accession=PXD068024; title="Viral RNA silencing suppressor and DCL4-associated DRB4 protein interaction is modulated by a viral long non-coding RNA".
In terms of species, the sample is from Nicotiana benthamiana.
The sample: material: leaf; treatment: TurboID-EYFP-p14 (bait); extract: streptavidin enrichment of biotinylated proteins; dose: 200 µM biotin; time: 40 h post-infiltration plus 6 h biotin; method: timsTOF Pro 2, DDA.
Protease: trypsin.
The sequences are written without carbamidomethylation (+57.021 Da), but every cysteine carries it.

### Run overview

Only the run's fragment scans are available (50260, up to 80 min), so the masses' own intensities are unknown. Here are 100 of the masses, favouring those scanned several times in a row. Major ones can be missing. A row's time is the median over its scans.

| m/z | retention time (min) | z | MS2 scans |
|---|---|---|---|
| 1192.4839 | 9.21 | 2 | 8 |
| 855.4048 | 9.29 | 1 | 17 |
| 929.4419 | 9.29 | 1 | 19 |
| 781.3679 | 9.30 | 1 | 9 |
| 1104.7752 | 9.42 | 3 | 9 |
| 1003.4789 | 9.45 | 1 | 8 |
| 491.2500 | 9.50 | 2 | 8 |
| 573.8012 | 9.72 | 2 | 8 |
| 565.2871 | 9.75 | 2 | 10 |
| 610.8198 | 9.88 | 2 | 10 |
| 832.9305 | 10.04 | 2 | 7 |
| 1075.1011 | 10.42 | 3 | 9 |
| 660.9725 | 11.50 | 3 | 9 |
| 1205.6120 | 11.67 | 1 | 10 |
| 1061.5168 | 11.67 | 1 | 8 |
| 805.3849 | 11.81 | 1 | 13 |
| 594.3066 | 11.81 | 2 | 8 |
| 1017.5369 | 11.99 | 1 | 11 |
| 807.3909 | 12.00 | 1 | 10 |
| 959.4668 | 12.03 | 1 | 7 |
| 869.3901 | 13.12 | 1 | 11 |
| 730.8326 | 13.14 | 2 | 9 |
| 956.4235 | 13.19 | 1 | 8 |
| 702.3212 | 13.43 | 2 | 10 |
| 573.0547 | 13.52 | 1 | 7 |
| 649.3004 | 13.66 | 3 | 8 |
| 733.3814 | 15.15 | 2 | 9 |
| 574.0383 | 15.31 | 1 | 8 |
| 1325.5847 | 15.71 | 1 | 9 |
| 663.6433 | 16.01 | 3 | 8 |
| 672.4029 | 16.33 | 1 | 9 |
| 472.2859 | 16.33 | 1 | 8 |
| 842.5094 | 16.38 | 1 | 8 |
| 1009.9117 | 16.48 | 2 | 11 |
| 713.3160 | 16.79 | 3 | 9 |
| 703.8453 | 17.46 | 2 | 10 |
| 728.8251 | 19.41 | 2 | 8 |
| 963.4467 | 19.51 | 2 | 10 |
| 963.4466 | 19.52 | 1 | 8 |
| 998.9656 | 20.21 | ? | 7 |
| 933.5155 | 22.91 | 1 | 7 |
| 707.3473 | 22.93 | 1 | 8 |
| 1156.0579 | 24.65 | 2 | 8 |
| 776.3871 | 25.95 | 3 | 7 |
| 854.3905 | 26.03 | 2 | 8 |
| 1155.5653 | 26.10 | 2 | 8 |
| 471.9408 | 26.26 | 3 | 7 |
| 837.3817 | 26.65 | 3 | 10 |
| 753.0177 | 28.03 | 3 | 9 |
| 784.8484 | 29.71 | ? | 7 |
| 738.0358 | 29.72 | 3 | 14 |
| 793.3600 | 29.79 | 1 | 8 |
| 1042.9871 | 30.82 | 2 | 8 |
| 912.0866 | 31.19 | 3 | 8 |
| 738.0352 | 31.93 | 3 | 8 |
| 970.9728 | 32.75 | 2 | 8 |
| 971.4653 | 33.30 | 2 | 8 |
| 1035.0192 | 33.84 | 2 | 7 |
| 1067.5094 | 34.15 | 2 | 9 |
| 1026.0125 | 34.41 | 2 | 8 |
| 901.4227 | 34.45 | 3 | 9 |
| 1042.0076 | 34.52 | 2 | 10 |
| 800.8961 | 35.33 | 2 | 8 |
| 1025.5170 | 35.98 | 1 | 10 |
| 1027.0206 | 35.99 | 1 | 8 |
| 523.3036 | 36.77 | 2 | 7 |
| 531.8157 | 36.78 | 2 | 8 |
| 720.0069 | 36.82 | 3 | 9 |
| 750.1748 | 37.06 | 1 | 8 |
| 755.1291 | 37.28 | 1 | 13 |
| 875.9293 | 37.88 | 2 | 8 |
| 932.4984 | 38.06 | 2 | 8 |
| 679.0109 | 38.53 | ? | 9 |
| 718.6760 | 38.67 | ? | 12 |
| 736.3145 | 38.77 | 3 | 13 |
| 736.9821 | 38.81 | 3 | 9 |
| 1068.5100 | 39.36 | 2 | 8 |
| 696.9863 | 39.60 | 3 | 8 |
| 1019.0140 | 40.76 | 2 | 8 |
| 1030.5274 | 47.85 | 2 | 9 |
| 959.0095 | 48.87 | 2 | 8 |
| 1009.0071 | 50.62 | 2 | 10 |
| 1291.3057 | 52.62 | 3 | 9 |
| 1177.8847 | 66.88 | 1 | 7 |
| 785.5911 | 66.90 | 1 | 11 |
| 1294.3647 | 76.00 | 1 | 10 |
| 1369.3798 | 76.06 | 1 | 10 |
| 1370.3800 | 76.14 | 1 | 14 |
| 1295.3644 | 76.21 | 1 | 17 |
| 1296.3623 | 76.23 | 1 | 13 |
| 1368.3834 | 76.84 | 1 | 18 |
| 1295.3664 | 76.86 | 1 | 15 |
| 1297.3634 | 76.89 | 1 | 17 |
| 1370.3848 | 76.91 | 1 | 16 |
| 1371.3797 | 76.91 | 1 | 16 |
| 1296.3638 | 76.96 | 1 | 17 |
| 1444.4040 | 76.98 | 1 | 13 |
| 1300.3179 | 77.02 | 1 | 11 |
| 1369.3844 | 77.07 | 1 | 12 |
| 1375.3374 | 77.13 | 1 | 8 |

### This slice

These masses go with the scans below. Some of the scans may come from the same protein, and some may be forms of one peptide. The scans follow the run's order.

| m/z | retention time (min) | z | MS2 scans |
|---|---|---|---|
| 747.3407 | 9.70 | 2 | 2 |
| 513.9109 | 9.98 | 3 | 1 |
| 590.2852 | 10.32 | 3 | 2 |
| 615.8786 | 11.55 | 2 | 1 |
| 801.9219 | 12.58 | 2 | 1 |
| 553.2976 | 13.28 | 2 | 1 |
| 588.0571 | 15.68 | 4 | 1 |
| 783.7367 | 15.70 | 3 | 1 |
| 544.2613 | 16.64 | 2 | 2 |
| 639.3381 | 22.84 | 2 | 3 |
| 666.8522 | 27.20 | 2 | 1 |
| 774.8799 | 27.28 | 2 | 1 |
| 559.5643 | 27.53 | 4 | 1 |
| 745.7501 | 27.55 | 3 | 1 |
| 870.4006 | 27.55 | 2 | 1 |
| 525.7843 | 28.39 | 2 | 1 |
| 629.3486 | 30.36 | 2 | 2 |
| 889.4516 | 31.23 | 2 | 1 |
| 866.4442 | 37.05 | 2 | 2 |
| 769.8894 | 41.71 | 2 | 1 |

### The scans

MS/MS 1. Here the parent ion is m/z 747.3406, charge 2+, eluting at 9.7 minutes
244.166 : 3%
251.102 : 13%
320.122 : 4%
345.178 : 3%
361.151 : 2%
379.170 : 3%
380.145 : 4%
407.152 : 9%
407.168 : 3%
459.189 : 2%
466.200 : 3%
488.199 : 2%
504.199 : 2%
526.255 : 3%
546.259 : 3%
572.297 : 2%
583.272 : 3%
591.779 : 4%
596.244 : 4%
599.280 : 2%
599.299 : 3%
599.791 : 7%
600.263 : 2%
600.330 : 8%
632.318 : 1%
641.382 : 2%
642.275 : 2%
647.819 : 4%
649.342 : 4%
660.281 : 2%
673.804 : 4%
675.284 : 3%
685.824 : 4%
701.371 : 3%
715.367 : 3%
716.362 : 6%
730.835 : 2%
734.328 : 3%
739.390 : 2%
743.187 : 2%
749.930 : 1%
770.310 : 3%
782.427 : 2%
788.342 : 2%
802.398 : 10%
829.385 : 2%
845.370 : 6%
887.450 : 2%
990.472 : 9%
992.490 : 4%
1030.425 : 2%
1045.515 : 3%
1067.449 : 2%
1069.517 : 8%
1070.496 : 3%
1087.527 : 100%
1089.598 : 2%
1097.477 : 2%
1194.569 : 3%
Identified fragments:
| m/z | ion |
|---|---|
| 244.166 | y2 |
| 600.330 | y6 |
| 715.367 | y7 |
| 802.398 | y8 |
| 990.472 | y10 |
| 1087.527 | y11 |
| 407.152 | b3 |
| 504.199 | b4 |
| 1069.517 | y11-H2O |
| 1070.496 | y11-NH3 |
| 599.299 | y12-H2O 2+ |
| 599.791 | y12-NH3 2+ |
| 251.102 | a2 |
| 488.199 | internal PSTSD |
Match: DYQPSTSDATPSPK
How sure: 90%
Protein: Acetyltransferase component of pyruvate dehydrogenase complex (LOC104241914, A0A1U7Y7F0, Nicotiana sylvestris)

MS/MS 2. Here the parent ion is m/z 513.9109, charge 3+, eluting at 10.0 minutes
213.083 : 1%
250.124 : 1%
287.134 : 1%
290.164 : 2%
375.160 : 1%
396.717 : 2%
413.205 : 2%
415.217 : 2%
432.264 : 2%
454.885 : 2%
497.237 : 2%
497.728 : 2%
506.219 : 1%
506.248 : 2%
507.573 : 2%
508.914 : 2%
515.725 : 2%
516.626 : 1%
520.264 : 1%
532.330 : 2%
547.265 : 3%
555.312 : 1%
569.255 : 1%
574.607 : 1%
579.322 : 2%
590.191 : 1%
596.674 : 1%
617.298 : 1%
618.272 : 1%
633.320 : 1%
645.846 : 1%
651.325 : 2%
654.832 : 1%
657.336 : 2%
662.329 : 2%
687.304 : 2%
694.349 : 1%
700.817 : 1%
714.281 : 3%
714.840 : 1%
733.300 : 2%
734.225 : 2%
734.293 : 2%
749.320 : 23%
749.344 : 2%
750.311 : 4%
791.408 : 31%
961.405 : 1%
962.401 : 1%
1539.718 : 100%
Identified fragments:
| m/z | ion |
|---|---|
| 432.264 | y3 |
| 579.322 | y4 |
| 290.164 | y4 2+ |
| 694.349 | y5 |
| 791.408 | y6 |
| 497.237 | y8 2+ |
| 547.265 | b4 |
| 749.320 | b6 |
| 375.160 | b6 2+ |
| 961.405 | b8 |
| 287.134 | y2-NH3 |
| 415.217 | b3-NH3 |
| 1539.718 | prec |
| 617.298 | internal PDFKE |
Match: QRFDSDPDFKER
How sure: 90%
Protein: arginine--tRNA ligase (LOC104226177, A0A1U7WQ67, Nicotiana sylvestris)

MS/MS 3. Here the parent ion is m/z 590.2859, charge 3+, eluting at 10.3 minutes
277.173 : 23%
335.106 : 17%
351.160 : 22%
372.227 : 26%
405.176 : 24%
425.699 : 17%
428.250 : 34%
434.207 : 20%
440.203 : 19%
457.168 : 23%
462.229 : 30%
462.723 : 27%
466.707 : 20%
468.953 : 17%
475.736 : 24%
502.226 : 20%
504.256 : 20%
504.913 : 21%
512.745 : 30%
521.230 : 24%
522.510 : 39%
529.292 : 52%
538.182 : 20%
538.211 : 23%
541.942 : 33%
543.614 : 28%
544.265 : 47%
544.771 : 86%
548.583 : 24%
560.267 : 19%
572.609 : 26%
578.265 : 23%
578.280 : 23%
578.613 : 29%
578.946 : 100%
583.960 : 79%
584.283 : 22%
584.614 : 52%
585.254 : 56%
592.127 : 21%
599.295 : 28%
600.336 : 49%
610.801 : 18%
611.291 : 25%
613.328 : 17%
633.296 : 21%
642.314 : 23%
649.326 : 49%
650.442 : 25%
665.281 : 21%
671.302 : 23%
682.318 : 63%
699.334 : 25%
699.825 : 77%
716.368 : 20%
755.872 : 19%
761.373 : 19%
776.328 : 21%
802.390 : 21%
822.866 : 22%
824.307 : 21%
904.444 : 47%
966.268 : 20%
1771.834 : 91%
Against scan 1, this peptide measures about 275.17 Da heavier. Shared peaks include that scan's y6 and y8. Moved by the same mass: that scan's b3 to 682.318 (b5 here).
Identified fragments:
| m/z | ion |
|---|---|
| 428.250 | y4 |
| 529.292 | y5 |
| 600.336 | y6 |
| 802.390 | y8 |
| 544.265 | y11 2+ |
| 682.318 | b5 |
| 585.254 | b10 2+ |
| 671.302 | b12 2+ |
| 599.295 | y12-H2O 2+ |
| 665.281 | b5-NH3 |
| 761.373 | b6-H2O |
| 584.283 | prec-H2O 3+ |
| 584.614 | prec-NH3 3+ |
Match: FKDYQPSTSDATPSPK
How sure: 90%
Protein: Acetyltransferase component of pyruvate dehydrogenase complex (LOC104241914, A0A1U7Y7F0, Nicotiana sylvestris)

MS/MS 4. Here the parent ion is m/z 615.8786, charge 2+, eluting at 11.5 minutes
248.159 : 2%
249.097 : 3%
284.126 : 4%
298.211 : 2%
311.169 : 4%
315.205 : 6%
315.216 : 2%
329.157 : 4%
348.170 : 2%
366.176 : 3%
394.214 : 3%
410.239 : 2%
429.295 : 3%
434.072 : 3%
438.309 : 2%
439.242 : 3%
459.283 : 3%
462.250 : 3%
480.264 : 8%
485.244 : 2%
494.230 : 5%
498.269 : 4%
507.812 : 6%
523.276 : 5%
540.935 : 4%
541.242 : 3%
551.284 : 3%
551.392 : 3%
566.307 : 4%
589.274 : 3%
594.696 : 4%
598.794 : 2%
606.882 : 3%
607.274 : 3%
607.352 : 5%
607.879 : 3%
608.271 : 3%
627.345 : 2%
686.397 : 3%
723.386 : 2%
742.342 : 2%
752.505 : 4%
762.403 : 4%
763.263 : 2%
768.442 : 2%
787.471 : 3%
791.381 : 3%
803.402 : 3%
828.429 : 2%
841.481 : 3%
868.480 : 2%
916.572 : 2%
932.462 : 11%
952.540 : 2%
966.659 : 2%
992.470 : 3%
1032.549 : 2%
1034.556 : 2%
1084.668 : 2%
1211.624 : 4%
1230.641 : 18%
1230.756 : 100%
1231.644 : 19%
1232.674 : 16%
Identified fragments:
| m/z | ion |
|---|---|
| 315.205 | y3 |
| 752.505 | y7 |
| 366.176 | b3 |
| 607.352 | b5 |
| 916.572 | b8 |
| 1084.668 | b10 |
| 249.097 | b2-H2O |
| 348.170 | b3-H2O |
| 686.397 | b6-H2O |
| 606.882 | prec-H2O 2+ |
| 1230.756 | prec |
Match: EHVIKPVIPAK
How sure: 90%
Protein: a variant or close relative of S-adenosylmethionine synthase (NbSAMS1a, A0A0F7R532, Nicotiana benthamiana)

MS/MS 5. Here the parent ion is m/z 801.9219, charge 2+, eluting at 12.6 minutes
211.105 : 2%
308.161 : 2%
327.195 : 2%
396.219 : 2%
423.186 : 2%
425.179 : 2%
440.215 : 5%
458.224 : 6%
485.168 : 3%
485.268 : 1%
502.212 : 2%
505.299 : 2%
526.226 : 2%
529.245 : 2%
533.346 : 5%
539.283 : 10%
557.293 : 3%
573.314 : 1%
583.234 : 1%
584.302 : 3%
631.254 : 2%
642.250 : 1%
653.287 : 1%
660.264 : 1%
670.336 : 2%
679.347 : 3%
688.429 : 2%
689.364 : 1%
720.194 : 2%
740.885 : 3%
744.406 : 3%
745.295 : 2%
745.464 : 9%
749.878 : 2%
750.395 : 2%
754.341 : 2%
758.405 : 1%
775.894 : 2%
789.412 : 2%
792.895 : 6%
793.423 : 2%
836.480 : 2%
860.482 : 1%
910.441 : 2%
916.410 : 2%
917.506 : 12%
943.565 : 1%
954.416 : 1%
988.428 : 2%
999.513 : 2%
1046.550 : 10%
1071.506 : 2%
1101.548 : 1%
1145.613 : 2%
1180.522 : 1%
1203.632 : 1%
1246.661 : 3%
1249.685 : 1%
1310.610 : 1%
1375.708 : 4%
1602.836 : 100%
Identified fragments:
| m/z | ion |
|---|---|
| 688.429 | y7 |
| 745.464 | y8 |
| 860.482 | y9 |
| 917.506 | y10 |
| 1046.550 | y11 |
| 1145.613 | y12 |
| 573.314 | y12 2+ |
| 1246.661 | y13 |
| 1375.708 | y14 |
| 458.224 | b4 |
| 557.293 | b5 |
| 1071.506 | b11 |
| 679.347 | y14-H2O 2+ |
| 211.105 | b2-NH3 |
| 440.215 | b4-H2O |
| 539.283 | b5-H2O |
| 954.416 | b10-H2O |
| 1310.610 | b14-H2O |
| 1602.836 | prec |
Match: NIETVEGDGGVGSIKK
How sure: 99%
Protein: Pathogenesis-related protein STH-2-like (LOC104240635, A0A1U7Y3H6, Nicotiana sylvestris)

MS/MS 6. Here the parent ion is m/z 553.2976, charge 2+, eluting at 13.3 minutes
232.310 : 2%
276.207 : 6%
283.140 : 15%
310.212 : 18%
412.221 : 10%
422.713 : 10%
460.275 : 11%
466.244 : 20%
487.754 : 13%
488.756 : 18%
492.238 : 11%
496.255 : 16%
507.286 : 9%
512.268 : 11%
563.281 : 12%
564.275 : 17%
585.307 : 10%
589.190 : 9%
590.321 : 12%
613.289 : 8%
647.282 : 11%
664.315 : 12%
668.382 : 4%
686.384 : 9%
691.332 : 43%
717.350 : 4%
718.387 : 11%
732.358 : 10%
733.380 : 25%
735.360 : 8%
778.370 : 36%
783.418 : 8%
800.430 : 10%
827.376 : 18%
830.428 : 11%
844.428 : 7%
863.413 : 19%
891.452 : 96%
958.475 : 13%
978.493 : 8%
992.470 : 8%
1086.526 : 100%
Identified fragments:
| m/z | ion |
|---|---|
| 492.238 | y4 |
| 563.281 | y5 |
| 691.332 | y6 |
| 778.370 | y7 |
| 891.452 | y8 |
| 830.428 | b8 |
| 487.754 | y9-H2O 2+ |
| 310.212 | b3-H2O |
Match: LTLSQATDTR
How sure: 99%
Protein: Myosin-1-like (LOC104231820, A0A1U7X8C6, Nicotiana sylvestris)

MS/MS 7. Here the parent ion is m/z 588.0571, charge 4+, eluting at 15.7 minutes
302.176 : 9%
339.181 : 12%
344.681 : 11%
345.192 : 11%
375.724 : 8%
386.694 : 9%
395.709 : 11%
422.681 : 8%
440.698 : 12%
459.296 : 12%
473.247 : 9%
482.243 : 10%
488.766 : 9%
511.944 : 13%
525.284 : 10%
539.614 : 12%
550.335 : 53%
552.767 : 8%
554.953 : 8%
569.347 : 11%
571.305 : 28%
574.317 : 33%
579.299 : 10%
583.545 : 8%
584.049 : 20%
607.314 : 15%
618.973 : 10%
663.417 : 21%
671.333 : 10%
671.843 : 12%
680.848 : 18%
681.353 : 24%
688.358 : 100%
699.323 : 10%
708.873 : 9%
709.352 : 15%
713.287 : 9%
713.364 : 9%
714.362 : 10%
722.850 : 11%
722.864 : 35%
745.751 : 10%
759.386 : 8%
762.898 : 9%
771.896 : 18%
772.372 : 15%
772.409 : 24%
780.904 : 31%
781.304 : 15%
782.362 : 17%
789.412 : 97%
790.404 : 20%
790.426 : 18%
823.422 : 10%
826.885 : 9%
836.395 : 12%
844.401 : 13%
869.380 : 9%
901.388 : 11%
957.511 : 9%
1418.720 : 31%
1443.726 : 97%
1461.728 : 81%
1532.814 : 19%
Identified fragments:
| m/z | ion |
|---|---|
| 459.296 | y4 |
| 574.317 | y5 |
| 688.358 | y6 |
| 344.681 | y6 2+ |
| 789.412 | y7 |
| 550.335 | b5 |
| 663.417 | b6 |
| 375.724 | b7 2+ |
| 680.848 | b12 2+ |
| 1461.728 | b13 |
| 780.904 | b14 2+ |
| 671.333 | y6-NH3 |
| 772.372 | y7-NH3 |
| 386.694 | y7-NH3 2+ |
| 607.314 | b11-H2O 2+ |
| 671.843 | b12-H2O 2+ |
| 1443.726 | b13-H2O |
| 722.850 | b13-NH3 2+ |
| 771.896 | b14-H2O 2+ |
| 583.545 | prec-H2O 4+ |
| 681.353 | b12 2+ iso1 |
Match: VHTVLISTQHDETVTNDQIAK
How sure: 90%
Protein: S-adenosylmethionine synthase (NbSAMS1a, A0A0F7R532, Nicotiana benthamiana)

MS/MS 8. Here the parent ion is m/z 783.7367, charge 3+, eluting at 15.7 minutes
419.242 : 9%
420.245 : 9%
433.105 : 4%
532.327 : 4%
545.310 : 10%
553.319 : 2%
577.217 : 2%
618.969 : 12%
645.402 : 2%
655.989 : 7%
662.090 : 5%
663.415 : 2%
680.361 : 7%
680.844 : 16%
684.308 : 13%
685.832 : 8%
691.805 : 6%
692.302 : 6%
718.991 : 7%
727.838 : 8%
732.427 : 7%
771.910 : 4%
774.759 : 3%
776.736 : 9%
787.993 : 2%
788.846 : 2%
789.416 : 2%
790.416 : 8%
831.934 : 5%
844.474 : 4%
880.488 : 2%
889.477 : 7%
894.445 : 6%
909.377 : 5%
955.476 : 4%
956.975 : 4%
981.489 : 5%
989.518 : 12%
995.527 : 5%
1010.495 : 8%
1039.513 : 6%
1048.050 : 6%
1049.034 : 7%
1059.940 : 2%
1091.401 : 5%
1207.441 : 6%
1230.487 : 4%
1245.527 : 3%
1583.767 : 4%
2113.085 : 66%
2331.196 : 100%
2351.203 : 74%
Same neutral mass as scan 7, at another charge and at about the same time. The peaks in common include that scan's b6, b12 2+ and y7.
Identified fragments:
| m/z | ion |
|---|---|
| 789.416 | y7 |
| 989.518 | y9 |
| 685.832 | y12 2+ |
| 956.975 | y17 2+ |
| 2113.085 | y19 |
| 663.415 | b6 |
| 680.844 | b12 2+ |
| 1048.050 | y19-H2O 2+ |
| 419.242 | b4-H2O |
| 532.327 | b5-H2O |
| 645.402 | b6-H2O |
| 732.427 | b7-H2O |
| 771.910 | b14-H2O 2+ |
Match: VHTVLISTQHDETVTNDQIAK
How sure: 90%
Protein: S-adenosylmethionine synthase (NbSAMS1a, A0A0F7R532, Nicotiana benthamiana)

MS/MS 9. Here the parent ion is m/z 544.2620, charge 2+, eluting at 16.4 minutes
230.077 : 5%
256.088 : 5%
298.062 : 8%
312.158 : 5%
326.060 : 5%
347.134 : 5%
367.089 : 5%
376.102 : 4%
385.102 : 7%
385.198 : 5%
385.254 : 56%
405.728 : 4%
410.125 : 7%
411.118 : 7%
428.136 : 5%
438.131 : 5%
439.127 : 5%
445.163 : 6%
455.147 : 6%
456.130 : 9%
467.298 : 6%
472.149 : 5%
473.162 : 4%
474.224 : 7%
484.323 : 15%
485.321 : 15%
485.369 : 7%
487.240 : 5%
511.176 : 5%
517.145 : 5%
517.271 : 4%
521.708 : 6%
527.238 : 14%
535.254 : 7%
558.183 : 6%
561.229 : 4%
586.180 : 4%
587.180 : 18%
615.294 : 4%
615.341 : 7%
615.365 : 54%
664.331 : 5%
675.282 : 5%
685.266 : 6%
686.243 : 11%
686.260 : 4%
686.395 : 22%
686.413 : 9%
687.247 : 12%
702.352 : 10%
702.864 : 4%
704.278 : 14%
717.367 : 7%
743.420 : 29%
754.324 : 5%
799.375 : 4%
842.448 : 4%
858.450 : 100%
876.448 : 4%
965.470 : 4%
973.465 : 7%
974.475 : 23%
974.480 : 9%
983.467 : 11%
Identified fragments:
| m/z | ion |
|---|---|
| 385.254 | y3 |
| 484.323 | y4 |
| 615.365 | y5 |
| 686.395 | y6 |
| 743.420 | y7 |
| 858.450 | y8 |
| 973.465 | y9 |
| 487.240 | y9 2+ |
| 230.077 | b2 |
| 473.162 | b5 |
| 467.298 | y4-NH3 |
| 385.102 | b4-NH3 |
| 455.147 | b5-H2O |
| 456.130 | b5-NH3 |
| 587.180 | b6-NH3 |
| 685.266 | b7-H2O |
| 686.243 | b7-NH3 |
| 445.163 | a5 |
| 535.254 | prec-H2O 2+ |
Match: NDN[Deamidated]GAMVPLR
How sure: 95%
Protein: S-adenosylmethionine synthase (NbSAMS1a, A0A0F7R532, Nicotiana benthamiana) (or a close relative)

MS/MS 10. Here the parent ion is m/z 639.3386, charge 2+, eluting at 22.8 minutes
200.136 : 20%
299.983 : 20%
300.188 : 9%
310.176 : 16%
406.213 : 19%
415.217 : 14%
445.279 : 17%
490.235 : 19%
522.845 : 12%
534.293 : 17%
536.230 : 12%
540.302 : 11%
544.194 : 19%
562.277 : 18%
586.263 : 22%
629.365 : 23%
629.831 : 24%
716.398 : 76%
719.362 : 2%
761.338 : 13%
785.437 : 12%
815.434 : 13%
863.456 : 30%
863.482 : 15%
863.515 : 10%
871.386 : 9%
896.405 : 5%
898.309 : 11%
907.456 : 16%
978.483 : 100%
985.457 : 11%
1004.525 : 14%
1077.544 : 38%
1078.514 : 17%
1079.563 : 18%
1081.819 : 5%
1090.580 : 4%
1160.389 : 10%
Identified fragments:
| m/z | ion |
|---|---|
| 445.279 | y4 |
| 629.365 | y6 |
| 716.398 | y7 |
| 863.456 | y8 |
| 978.483 | y9 |
| 1077.544 | y10 |
| 300.188 | b3 |
| 415.217 | b4 |
| 562.277 | b5 |
| 200.136 | y2-H2O |
| 534.293 | a5 |
Match: TVVDFSSPNIAK
How sure: 99%
Protein: arginine--tRNA ligase (LOC104226177, A0A1U7WQ67, Nicotiana sylvestris)

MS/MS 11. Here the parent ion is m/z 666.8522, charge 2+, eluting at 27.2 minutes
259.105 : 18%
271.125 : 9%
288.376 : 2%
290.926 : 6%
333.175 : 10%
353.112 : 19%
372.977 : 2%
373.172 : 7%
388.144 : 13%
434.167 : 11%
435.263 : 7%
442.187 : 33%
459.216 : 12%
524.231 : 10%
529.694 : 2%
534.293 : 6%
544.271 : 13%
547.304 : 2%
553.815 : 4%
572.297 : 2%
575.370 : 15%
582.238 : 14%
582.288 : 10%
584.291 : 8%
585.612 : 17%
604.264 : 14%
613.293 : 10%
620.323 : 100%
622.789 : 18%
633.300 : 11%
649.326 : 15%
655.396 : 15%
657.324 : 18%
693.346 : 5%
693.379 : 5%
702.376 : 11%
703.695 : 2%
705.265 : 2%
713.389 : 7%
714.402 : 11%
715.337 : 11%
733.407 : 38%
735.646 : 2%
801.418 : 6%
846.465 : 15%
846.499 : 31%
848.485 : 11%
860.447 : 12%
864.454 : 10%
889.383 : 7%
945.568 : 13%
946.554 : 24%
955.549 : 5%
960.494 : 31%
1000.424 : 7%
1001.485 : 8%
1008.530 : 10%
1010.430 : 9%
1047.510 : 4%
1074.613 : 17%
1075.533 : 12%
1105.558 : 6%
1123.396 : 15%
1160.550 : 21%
Identified fragments:
| m/z | ion |
|---|---|
| 333.175 | y3 |
| 620.323 | y6 |
| 733.407 | y7 |
| 846.499 | y8 |
| 945.568 | y9 |
| 1074.613 | y10 |
| 259.105 | b3 |
| 388.144 | b4 |
| 713.389 | b7 |
| 582.288 | b6-H2O |
Match: SGNEVLISLSEGK
How sure: 99%
Protein: Myosin-1-like (LOC104231820, A0A1U7X8C6, Nicotiana sylvestris)

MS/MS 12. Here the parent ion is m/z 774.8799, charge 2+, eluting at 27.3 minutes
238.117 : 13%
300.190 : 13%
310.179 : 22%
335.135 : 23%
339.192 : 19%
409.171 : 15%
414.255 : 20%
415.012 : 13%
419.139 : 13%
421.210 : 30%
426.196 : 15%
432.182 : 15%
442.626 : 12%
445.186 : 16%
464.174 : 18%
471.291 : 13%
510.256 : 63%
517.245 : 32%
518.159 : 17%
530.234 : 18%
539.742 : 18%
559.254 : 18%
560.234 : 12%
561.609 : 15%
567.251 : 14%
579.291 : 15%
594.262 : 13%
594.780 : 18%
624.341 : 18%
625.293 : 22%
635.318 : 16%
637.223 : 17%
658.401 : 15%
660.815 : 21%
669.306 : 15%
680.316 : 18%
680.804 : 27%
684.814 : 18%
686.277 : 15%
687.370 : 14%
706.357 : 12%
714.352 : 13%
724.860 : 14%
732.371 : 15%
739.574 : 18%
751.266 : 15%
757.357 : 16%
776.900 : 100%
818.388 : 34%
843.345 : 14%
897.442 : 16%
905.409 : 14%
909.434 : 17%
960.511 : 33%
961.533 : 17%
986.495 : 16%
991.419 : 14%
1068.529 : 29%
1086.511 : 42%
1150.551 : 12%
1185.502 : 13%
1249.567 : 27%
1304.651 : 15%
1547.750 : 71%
Identified fragments:
| m/z | ion |
|---|---|
| 310.179 | y2 |
| 510.256 | y4 |
| 1086.511 | y9 |
| 1249.567 | y10 |
| 625.293 | y10 2+ |
| 300.190 | b3 |
| 897.442 | y7-H2O |
| 1150.551 | b10-H2O |
Match: VSLYGNEYIEAYK
How sure: 55%
Other contenders: none of these, 45%
Protein: Myosin-1-like (LOC104231820, A0A1U7X8C6, Nicotiana sylvestris), if the peptide is right

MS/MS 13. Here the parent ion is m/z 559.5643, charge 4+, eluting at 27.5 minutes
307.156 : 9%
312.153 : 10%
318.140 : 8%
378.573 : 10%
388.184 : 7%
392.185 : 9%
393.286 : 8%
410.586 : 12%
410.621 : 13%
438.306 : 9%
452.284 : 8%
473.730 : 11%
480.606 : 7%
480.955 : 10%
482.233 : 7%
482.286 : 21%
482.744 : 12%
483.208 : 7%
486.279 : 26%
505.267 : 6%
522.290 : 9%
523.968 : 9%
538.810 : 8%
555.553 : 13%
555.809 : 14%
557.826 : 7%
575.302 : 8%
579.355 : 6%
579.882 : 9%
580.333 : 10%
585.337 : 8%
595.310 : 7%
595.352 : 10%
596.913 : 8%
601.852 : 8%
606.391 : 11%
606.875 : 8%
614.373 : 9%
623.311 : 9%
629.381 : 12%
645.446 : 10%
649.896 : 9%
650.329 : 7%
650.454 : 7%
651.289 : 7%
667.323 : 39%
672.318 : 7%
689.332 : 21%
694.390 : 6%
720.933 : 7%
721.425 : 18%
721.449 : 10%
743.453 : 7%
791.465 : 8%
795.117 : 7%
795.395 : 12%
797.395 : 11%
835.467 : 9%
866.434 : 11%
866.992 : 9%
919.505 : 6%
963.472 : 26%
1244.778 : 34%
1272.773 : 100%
Identified fragments:
| m/z | ion |
|---|---|
| 667.323 | y5 |
| 795.395 | y6 |
| 866.434 | y7 |
| 963.472 | y8 |
| 623.311 | b5 |
| 835.467 | b7 |
| 482.286 | b8 2+ |
| 1272.773 | b11 |
| 720.933 | b13 2+ |
| 480.955 | b13 3+ |
| 473.730 | y8-NH3 2+ |
| 866.992 | y15-NH3 2+ |
| 522.290 | b9-NH3 2+ |
| 1244.778 | a11 |
| 392.185 | internal YLD |
| 438.306 | internal VIKP |
Match: DLKEHVIKPVIPAQYLDEK
How sure: 90%
Protein: S-adenosylmethionine synthase (NbSAMS1a, A0A0F7R532, Nicotiana benthamiana)

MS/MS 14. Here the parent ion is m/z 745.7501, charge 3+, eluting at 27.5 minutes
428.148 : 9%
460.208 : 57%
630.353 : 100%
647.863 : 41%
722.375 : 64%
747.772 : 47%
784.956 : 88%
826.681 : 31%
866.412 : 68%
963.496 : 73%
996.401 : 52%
Identified fragments:
| m/z | ion |
|---|---|
| 866.412 | y7 |
| 963.496 | y8 |
| 722.375 | b6 |
| 784.956 | b14 2+ |
Match: DLKEHVIKPVIPAQYLDEK
How sure: 60%
Other contenders: none of these, 40%
Protein: S-adenosylmethionine synthase (NbSAMS1a, A0A0F7R532, Nicotiana benthamiana), if the peptide is right

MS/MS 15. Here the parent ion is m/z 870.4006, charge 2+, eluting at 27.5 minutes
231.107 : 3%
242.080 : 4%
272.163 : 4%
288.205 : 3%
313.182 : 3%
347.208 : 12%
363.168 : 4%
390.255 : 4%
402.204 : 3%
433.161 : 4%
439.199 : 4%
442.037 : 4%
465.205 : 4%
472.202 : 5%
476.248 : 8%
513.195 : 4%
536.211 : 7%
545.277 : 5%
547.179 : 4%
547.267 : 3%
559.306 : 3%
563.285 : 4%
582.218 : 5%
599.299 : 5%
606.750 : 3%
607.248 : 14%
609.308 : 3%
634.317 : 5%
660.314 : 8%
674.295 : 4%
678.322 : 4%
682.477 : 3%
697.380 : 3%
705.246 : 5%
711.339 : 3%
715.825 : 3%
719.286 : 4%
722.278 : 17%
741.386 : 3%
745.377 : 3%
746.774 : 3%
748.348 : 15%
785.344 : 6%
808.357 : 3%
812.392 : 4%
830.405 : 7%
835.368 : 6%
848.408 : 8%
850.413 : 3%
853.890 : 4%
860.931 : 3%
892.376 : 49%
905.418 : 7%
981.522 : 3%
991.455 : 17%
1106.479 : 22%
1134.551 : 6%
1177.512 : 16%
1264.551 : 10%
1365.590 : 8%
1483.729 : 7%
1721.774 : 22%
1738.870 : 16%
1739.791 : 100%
Identified fragments:
| m/z | ion |
|---|---|
| 536.211 | y4 |
| 607.248 | y5 |
| 722.278 | y6 |
| 835.368 | y7 |
| 892.376 | y8 |
| 991.455 | y9 |
| 1106.479 | y10 |
| 1177.512 | y11 |
| 1264.551 | y12 |
| 1365.590 | y13 |
| 785.344 | y15 2+ |
| 476.248 | b5 |
| 563.285 | b6 |
| 634.317 | b7 |
| 848.408 | b9 |
| 705.246 | y6-NH3 |
| 674.295 | y13-H2O 2+ |
| 545.277 | b6-H2O |
| 830.405 | b9-H2O |
| 1739.791 | prec |
Match: GIGFTSADVGLDADNCK
How sure: 99%
Protein: S-adenosylmethionine synthase (NbSAMS1a, A0A0F7R532, Nicotiana benthamiana)

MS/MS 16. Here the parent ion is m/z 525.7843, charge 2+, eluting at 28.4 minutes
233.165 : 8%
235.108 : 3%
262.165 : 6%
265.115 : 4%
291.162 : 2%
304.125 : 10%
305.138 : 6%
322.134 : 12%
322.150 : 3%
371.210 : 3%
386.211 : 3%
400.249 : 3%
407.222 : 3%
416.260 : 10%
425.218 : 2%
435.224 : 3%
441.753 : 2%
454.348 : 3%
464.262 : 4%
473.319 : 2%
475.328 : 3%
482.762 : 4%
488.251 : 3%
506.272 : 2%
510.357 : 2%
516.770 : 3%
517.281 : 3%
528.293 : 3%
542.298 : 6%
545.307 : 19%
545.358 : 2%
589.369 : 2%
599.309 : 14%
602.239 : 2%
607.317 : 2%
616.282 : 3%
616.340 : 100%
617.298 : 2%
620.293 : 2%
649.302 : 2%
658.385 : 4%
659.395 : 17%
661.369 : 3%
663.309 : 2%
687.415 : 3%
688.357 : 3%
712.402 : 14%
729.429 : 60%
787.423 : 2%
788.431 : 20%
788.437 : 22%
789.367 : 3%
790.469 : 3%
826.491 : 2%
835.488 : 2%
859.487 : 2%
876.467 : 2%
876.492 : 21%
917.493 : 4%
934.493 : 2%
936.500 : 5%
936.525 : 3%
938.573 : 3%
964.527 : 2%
Identified fragments:
| m/z | ion |
|---|---|
| 416.260 | y3 |
| 545.307 | y4 |
| 616.340 | y5 |
| 729.429 | y6 |
| 876.492 | y7 |
| 322.134 | b3 |
| 435.224 | b4 |
| 599.309 | y5-NH3 |
| 712.402 | y6-NH3 |
| 304.125 | b3-H2O |
| 488.251 | b5-H2O |
| 617.298 | b6-H2O |
| 516.770 | prec-H2O 2+ |
| 235.108 | internal SF |
Match: SSFLAELQR
How sure: 99%
Protein: Myosin-1-like (LOC104231820, A0A1U7X8C6, Nicotiana sylvestris)

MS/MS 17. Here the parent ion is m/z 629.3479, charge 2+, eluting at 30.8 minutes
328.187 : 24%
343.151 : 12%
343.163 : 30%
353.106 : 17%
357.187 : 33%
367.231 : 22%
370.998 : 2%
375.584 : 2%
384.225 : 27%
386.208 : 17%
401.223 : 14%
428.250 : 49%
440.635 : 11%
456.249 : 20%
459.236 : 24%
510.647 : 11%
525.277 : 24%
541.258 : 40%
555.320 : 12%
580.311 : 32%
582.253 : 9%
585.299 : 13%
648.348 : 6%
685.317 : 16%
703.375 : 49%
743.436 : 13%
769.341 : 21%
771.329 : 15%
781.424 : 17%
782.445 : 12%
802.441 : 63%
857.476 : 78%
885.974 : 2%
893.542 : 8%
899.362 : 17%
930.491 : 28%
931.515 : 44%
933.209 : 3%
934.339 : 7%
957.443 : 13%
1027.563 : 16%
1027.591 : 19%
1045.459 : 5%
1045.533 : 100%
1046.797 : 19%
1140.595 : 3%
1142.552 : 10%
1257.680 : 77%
Identified fragments:
| m/z | ion |
|---|---|
| 703.375 | y6 |
| 802.441 | y7 |
| 930.491 | y9 |
| 1045.533 | y10 |
| 328.187 | b3 |
| 456.249 | b5 |
| 555.320 | b6 |
| 1140.595 | y11-H2O |
| 428.250 | a5 |
| 1257.680 | prec |
| 343.163 | internal DGAV |
Match: VIDGAVGAEWLK
How sure: 90%
Protein: Acetyltransferase component of pyruvate dehydrogenase complex (LOC104241914, A0A1U7Y7F0, Nicotiana sylvestris)

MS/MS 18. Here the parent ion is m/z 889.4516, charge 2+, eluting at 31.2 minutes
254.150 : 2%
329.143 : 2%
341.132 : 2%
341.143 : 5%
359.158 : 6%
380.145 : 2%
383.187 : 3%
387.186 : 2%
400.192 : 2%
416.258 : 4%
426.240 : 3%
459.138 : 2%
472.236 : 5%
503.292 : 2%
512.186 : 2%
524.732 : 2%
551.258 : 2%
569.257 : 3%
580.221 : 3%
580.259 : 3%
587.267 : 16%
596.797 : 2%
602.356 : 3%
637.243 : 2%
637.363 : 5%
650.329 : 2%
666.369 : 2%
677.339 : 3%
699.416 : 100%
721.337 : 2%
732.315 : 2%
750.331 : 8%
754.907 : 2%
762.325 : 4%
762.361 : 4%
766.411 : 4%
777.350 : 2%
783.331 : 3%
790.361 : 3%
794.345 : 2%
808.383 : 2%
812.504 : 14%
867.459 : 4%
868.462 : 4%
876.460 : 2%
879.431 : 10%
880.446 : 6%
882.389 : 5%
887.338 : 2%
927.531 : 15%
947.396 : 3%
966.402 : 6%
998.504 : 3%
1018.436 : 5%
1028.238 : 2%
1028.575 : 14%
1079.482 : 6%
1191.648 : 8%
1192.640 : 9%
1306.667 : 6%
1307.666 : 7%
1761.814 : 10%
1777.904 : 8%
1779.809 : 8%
Identified fragments:
| m/z | ion |
|---|---|
| 416.258 | y3 |
| 503.292 | y4 |
| 602.356 | y5 |
| 699.416 | y6 |
| 812.504 | y7 |
| 927.531 | y8 |
| 1028.575 | y9 |
| 1191.648 | y10 |
| 1306.667 | y11 |
| 359.158 | b4 |
| 472.236 | b5 |
| 587.267 | b6 |
| 750.331 | b7 |
| 966.402 | b9 |
| 1079.482 | b10 |
| 341.143 | b4-H2O |
| 569.257 | b6-H2O |
| 732.315 | b7-H2O |
| 880.446 | prec-H2O 2+ |
| 1777.904 | prec |
| 380.145 | internal DYT |
| 387.186 | internal ASLD |
| 1307.666 | y11 iso1 |
Match: AEASLDYTDIPVSQIR
How sure: 99%
Protein: a variant or close relative of Acetyltransferase component of pyruvate dehydrogenase complex (LOC104241914, A0A1U7Y7F0, Nicotiana sylvestris)
Probably co-isolated: TTSETDFMTEYVVTR, 2+, precursor 890.41. Ions: y5 637.363, y6 766.411, y7 867.459, y8 998.504

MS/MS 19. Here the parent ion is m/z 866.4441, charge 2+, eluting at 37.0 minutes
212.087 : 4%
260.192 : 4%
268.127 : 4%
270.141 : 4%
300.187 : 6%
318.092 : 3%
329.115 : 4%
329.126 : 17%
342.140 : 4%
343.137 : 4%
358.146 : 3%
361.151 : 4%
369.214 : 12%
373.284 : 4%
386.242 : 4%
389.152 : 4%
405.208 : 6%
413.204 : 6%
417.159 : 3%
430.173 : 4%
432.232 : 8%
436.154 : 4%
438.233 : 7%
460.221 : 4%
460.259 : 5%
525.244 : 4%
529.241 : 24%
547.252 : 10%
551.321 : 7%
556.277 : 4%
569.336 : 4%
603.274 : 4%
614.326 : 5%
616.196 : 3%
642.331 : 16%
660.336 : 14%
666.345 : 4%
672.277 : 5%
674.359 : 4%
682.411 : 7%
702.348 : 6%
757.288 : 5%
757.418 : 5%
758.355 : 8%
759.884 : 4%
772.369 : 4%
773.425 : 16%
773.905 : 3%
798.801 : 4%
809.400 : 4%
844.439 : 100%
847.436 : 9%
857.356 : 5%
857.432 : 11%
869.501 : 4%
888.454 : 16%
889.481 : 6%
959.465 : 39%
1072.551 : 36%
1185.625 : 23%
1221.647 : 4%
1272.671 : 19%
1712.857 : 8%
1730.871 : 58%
Identified fragments:
| m/z | ion |
|---|---|
| 260.192 | y2 |
| 373.284 | y3 |
| 844.439 | y8 |
| 959.465 | y9 |
| 1072.551 | y10 |
| 1185.625 | y11 |
| 1272.671 | y12 |
| 460.221 | b4 |
| 547.252 | b5 |
| 660.336 | b6 |
| 773.425 | b7 |
| 888.454 | b8 |
| 329.126 | b3-H2O |
| 529.241 | b5-H2O |
| 642.331 | b6-H2O |
| 857.432 | prec-H2O 2+ |
| 318.092 | internal DSD |
| 361.151 | internal SCL |
Match: VSCLSIIDPGDSDIIK
How sure: 90%
Protein: 60S ribosomal protein L30-1 (LOC104235412, A0A1U7XLV0, Nicotiana sylvestris)

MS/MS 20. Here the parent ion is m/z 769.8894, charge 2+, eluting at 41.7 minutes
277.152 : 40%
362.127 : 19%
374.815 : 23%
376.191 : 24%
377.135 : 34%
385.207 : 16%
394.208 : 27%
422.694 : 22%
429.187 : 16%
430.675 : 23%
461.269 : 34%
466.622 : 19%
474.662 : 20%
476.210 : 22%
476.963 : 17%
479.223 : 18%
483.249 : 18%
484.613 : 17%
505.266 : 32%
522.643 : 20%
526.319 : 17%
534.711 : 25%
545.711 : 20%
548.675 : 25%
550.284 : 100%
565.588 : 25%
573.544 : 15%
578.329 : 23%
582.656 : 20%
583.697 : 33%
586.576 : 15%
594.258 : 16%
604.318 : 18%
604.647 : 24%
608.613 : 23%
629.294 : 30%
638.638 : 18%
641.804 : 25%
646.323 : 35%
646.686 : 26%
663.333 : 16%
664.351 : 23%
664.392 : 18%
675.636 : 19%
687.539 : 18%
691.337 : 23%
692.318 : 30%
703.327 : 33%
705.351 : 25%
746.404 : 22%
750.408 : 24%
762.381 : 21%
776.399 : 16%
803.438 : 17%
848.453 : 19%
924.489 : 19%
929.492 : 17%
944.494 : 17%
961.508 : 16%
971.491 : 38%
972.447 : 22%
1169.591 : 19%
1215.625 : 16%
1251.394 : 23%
Identified fragments:
| m/z | ion |
|---|---|
| 550.284 | y5 |
| 848.453 | y8 |
| 691.337 | b6 |
| 646.323 | y6-H2O |
| 944.494 | y9-NH3 |
| 971.491 | b9-H2O |
| 1169.591 | b11-H2O |
| 663.333 | a6 |
Match: AVEDYLIANPTVYA
How sure: 30%
Other contenders: AVEDYLLANPTVYA, 30%; none of these, 40%
Protein: Pathogenesis-related protein STH-2-like (LOC104240635, A0A1U7Y3H6, Nicotiana sylvestris), if the peptide is right

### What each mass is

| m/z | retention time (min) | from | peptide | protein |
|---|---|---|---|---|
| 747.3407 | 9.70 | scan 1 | DYQPSTSDATPSPK | Acetyltransferase component of pyruvate dehydrogenase complex (A0A1U7Y7F0) |
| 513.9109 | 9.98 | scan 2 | QRFDSDPDFKER | arginine--tRNA ligase (A0A1U7WQ67) |
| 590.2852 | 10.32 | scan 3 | FKDYQPSTSDATPSPK | Acetyltransferase component of pyruvate dehydrogenase complex (A0A1U7Y7F0) |
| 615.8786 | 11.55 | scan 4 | EHVIKPVIPAK | a variant or close relative of NbSAMS1a |
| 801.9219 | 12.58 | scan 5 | NIETVEGDGGVGSIKK | Pathogenesis-related protein STH-2-like (A0A1U7Y3H6) |
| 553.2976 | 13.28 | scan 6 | LTLSQATDTR | Myosin-1-like (A0A1U7X8C6) |
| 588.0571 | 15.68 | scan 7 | VHTVLISTQHDETVTNDQIAK | NbSAMS1a |
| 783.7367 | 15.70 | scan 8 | VHTVLISTQHDETVTNDQIAK | NbSAMS1a |
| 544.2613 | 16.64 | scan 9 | NDN[Deamidated]GAMVPLR | NbSAMS1a (or a close relative) |
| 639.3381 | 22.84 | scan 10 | TVVDFSSPNIAK | arginine--tRNA ligase (A0A1U7WQ67) |
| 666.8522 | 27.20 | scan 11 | SGNEVLISLSEGK | Myosin-1-like (A0A1U7X8C6) |
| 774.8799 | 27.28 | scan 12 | VSLYGNEYIEAYK (uncertain) | Myosin-1-like (A0A1U7X8C6), if the peptide is right |
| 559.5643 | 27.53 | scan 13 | DLKEHVIKPVIPAQYLDEK | NbSAMS1a |
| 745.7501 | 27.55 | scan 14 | DLKEHVIKPVIPAQYLDEK (uncertain) | NbSAMS1a, if the peptide is right |
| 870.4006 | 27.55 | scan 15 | GIGFTSADVGLDADNCK | NbSAMS1a |
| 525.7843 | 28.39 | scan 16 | SSFLAELQR | Myosin-1-like (A0A1U7X8C6) |
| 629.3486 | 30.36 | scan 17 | VIDGAVGAEWLK | Acetyltransferase component of pyruvate dehydrogenase complex (A0A1U7Y7F0) |
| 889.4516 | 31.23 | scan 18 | AEASLDYTDIPVSQIR | a variant or close relative of Acetyltransferase component of pyruvate dehydrogenase complex (A0A1U7Y7F0) |
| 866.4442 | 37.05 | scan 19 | VSCLSIIDPGDSDIIK | 60S ribosomal protein L30-1 (A0A1U7XLV0) |
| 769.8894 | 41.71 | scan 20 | AVEDYLIANPTVYA (only a guess) | Pathogenesis-related protein STH-2-like (A0A1U7Y3H6), if the peptide is right |

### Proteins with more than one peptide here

- Scans 1, 3, 17 and 18: 4 peptides of Acetyltransferase component of pyruvate dehydrogenase complex (LOC104241914, A0A1U7Y7F0, Nicotiana sylvestris) or of its close relatives.
- Scans 2 and 10: 2 peptides of arginine--tRNA ligase (LOC104226177, A0A1U7WQ67, Nicotiana sylvestris). These scans cover residues 190-201 and 275-286 of its 649 residues.
- Scans 4, 7, 8, 9, 13 and 15: 5 peptides of S-adenosylmethionine synthase (NbSAMS1a, A0A0F7R532, Nicotiana benthamiana) or of its close relatives. Scan 14 may belong here too.
- Scans 6, 11 and 16: 3 peptides of Myosin-1-like (LOC104231820, A0A1U7X8C6, Nicotiana sylvestris). These scans cover residues 124-136, 470-479 and 943-951 of its 1151 residues. Scan 12 may belong here too.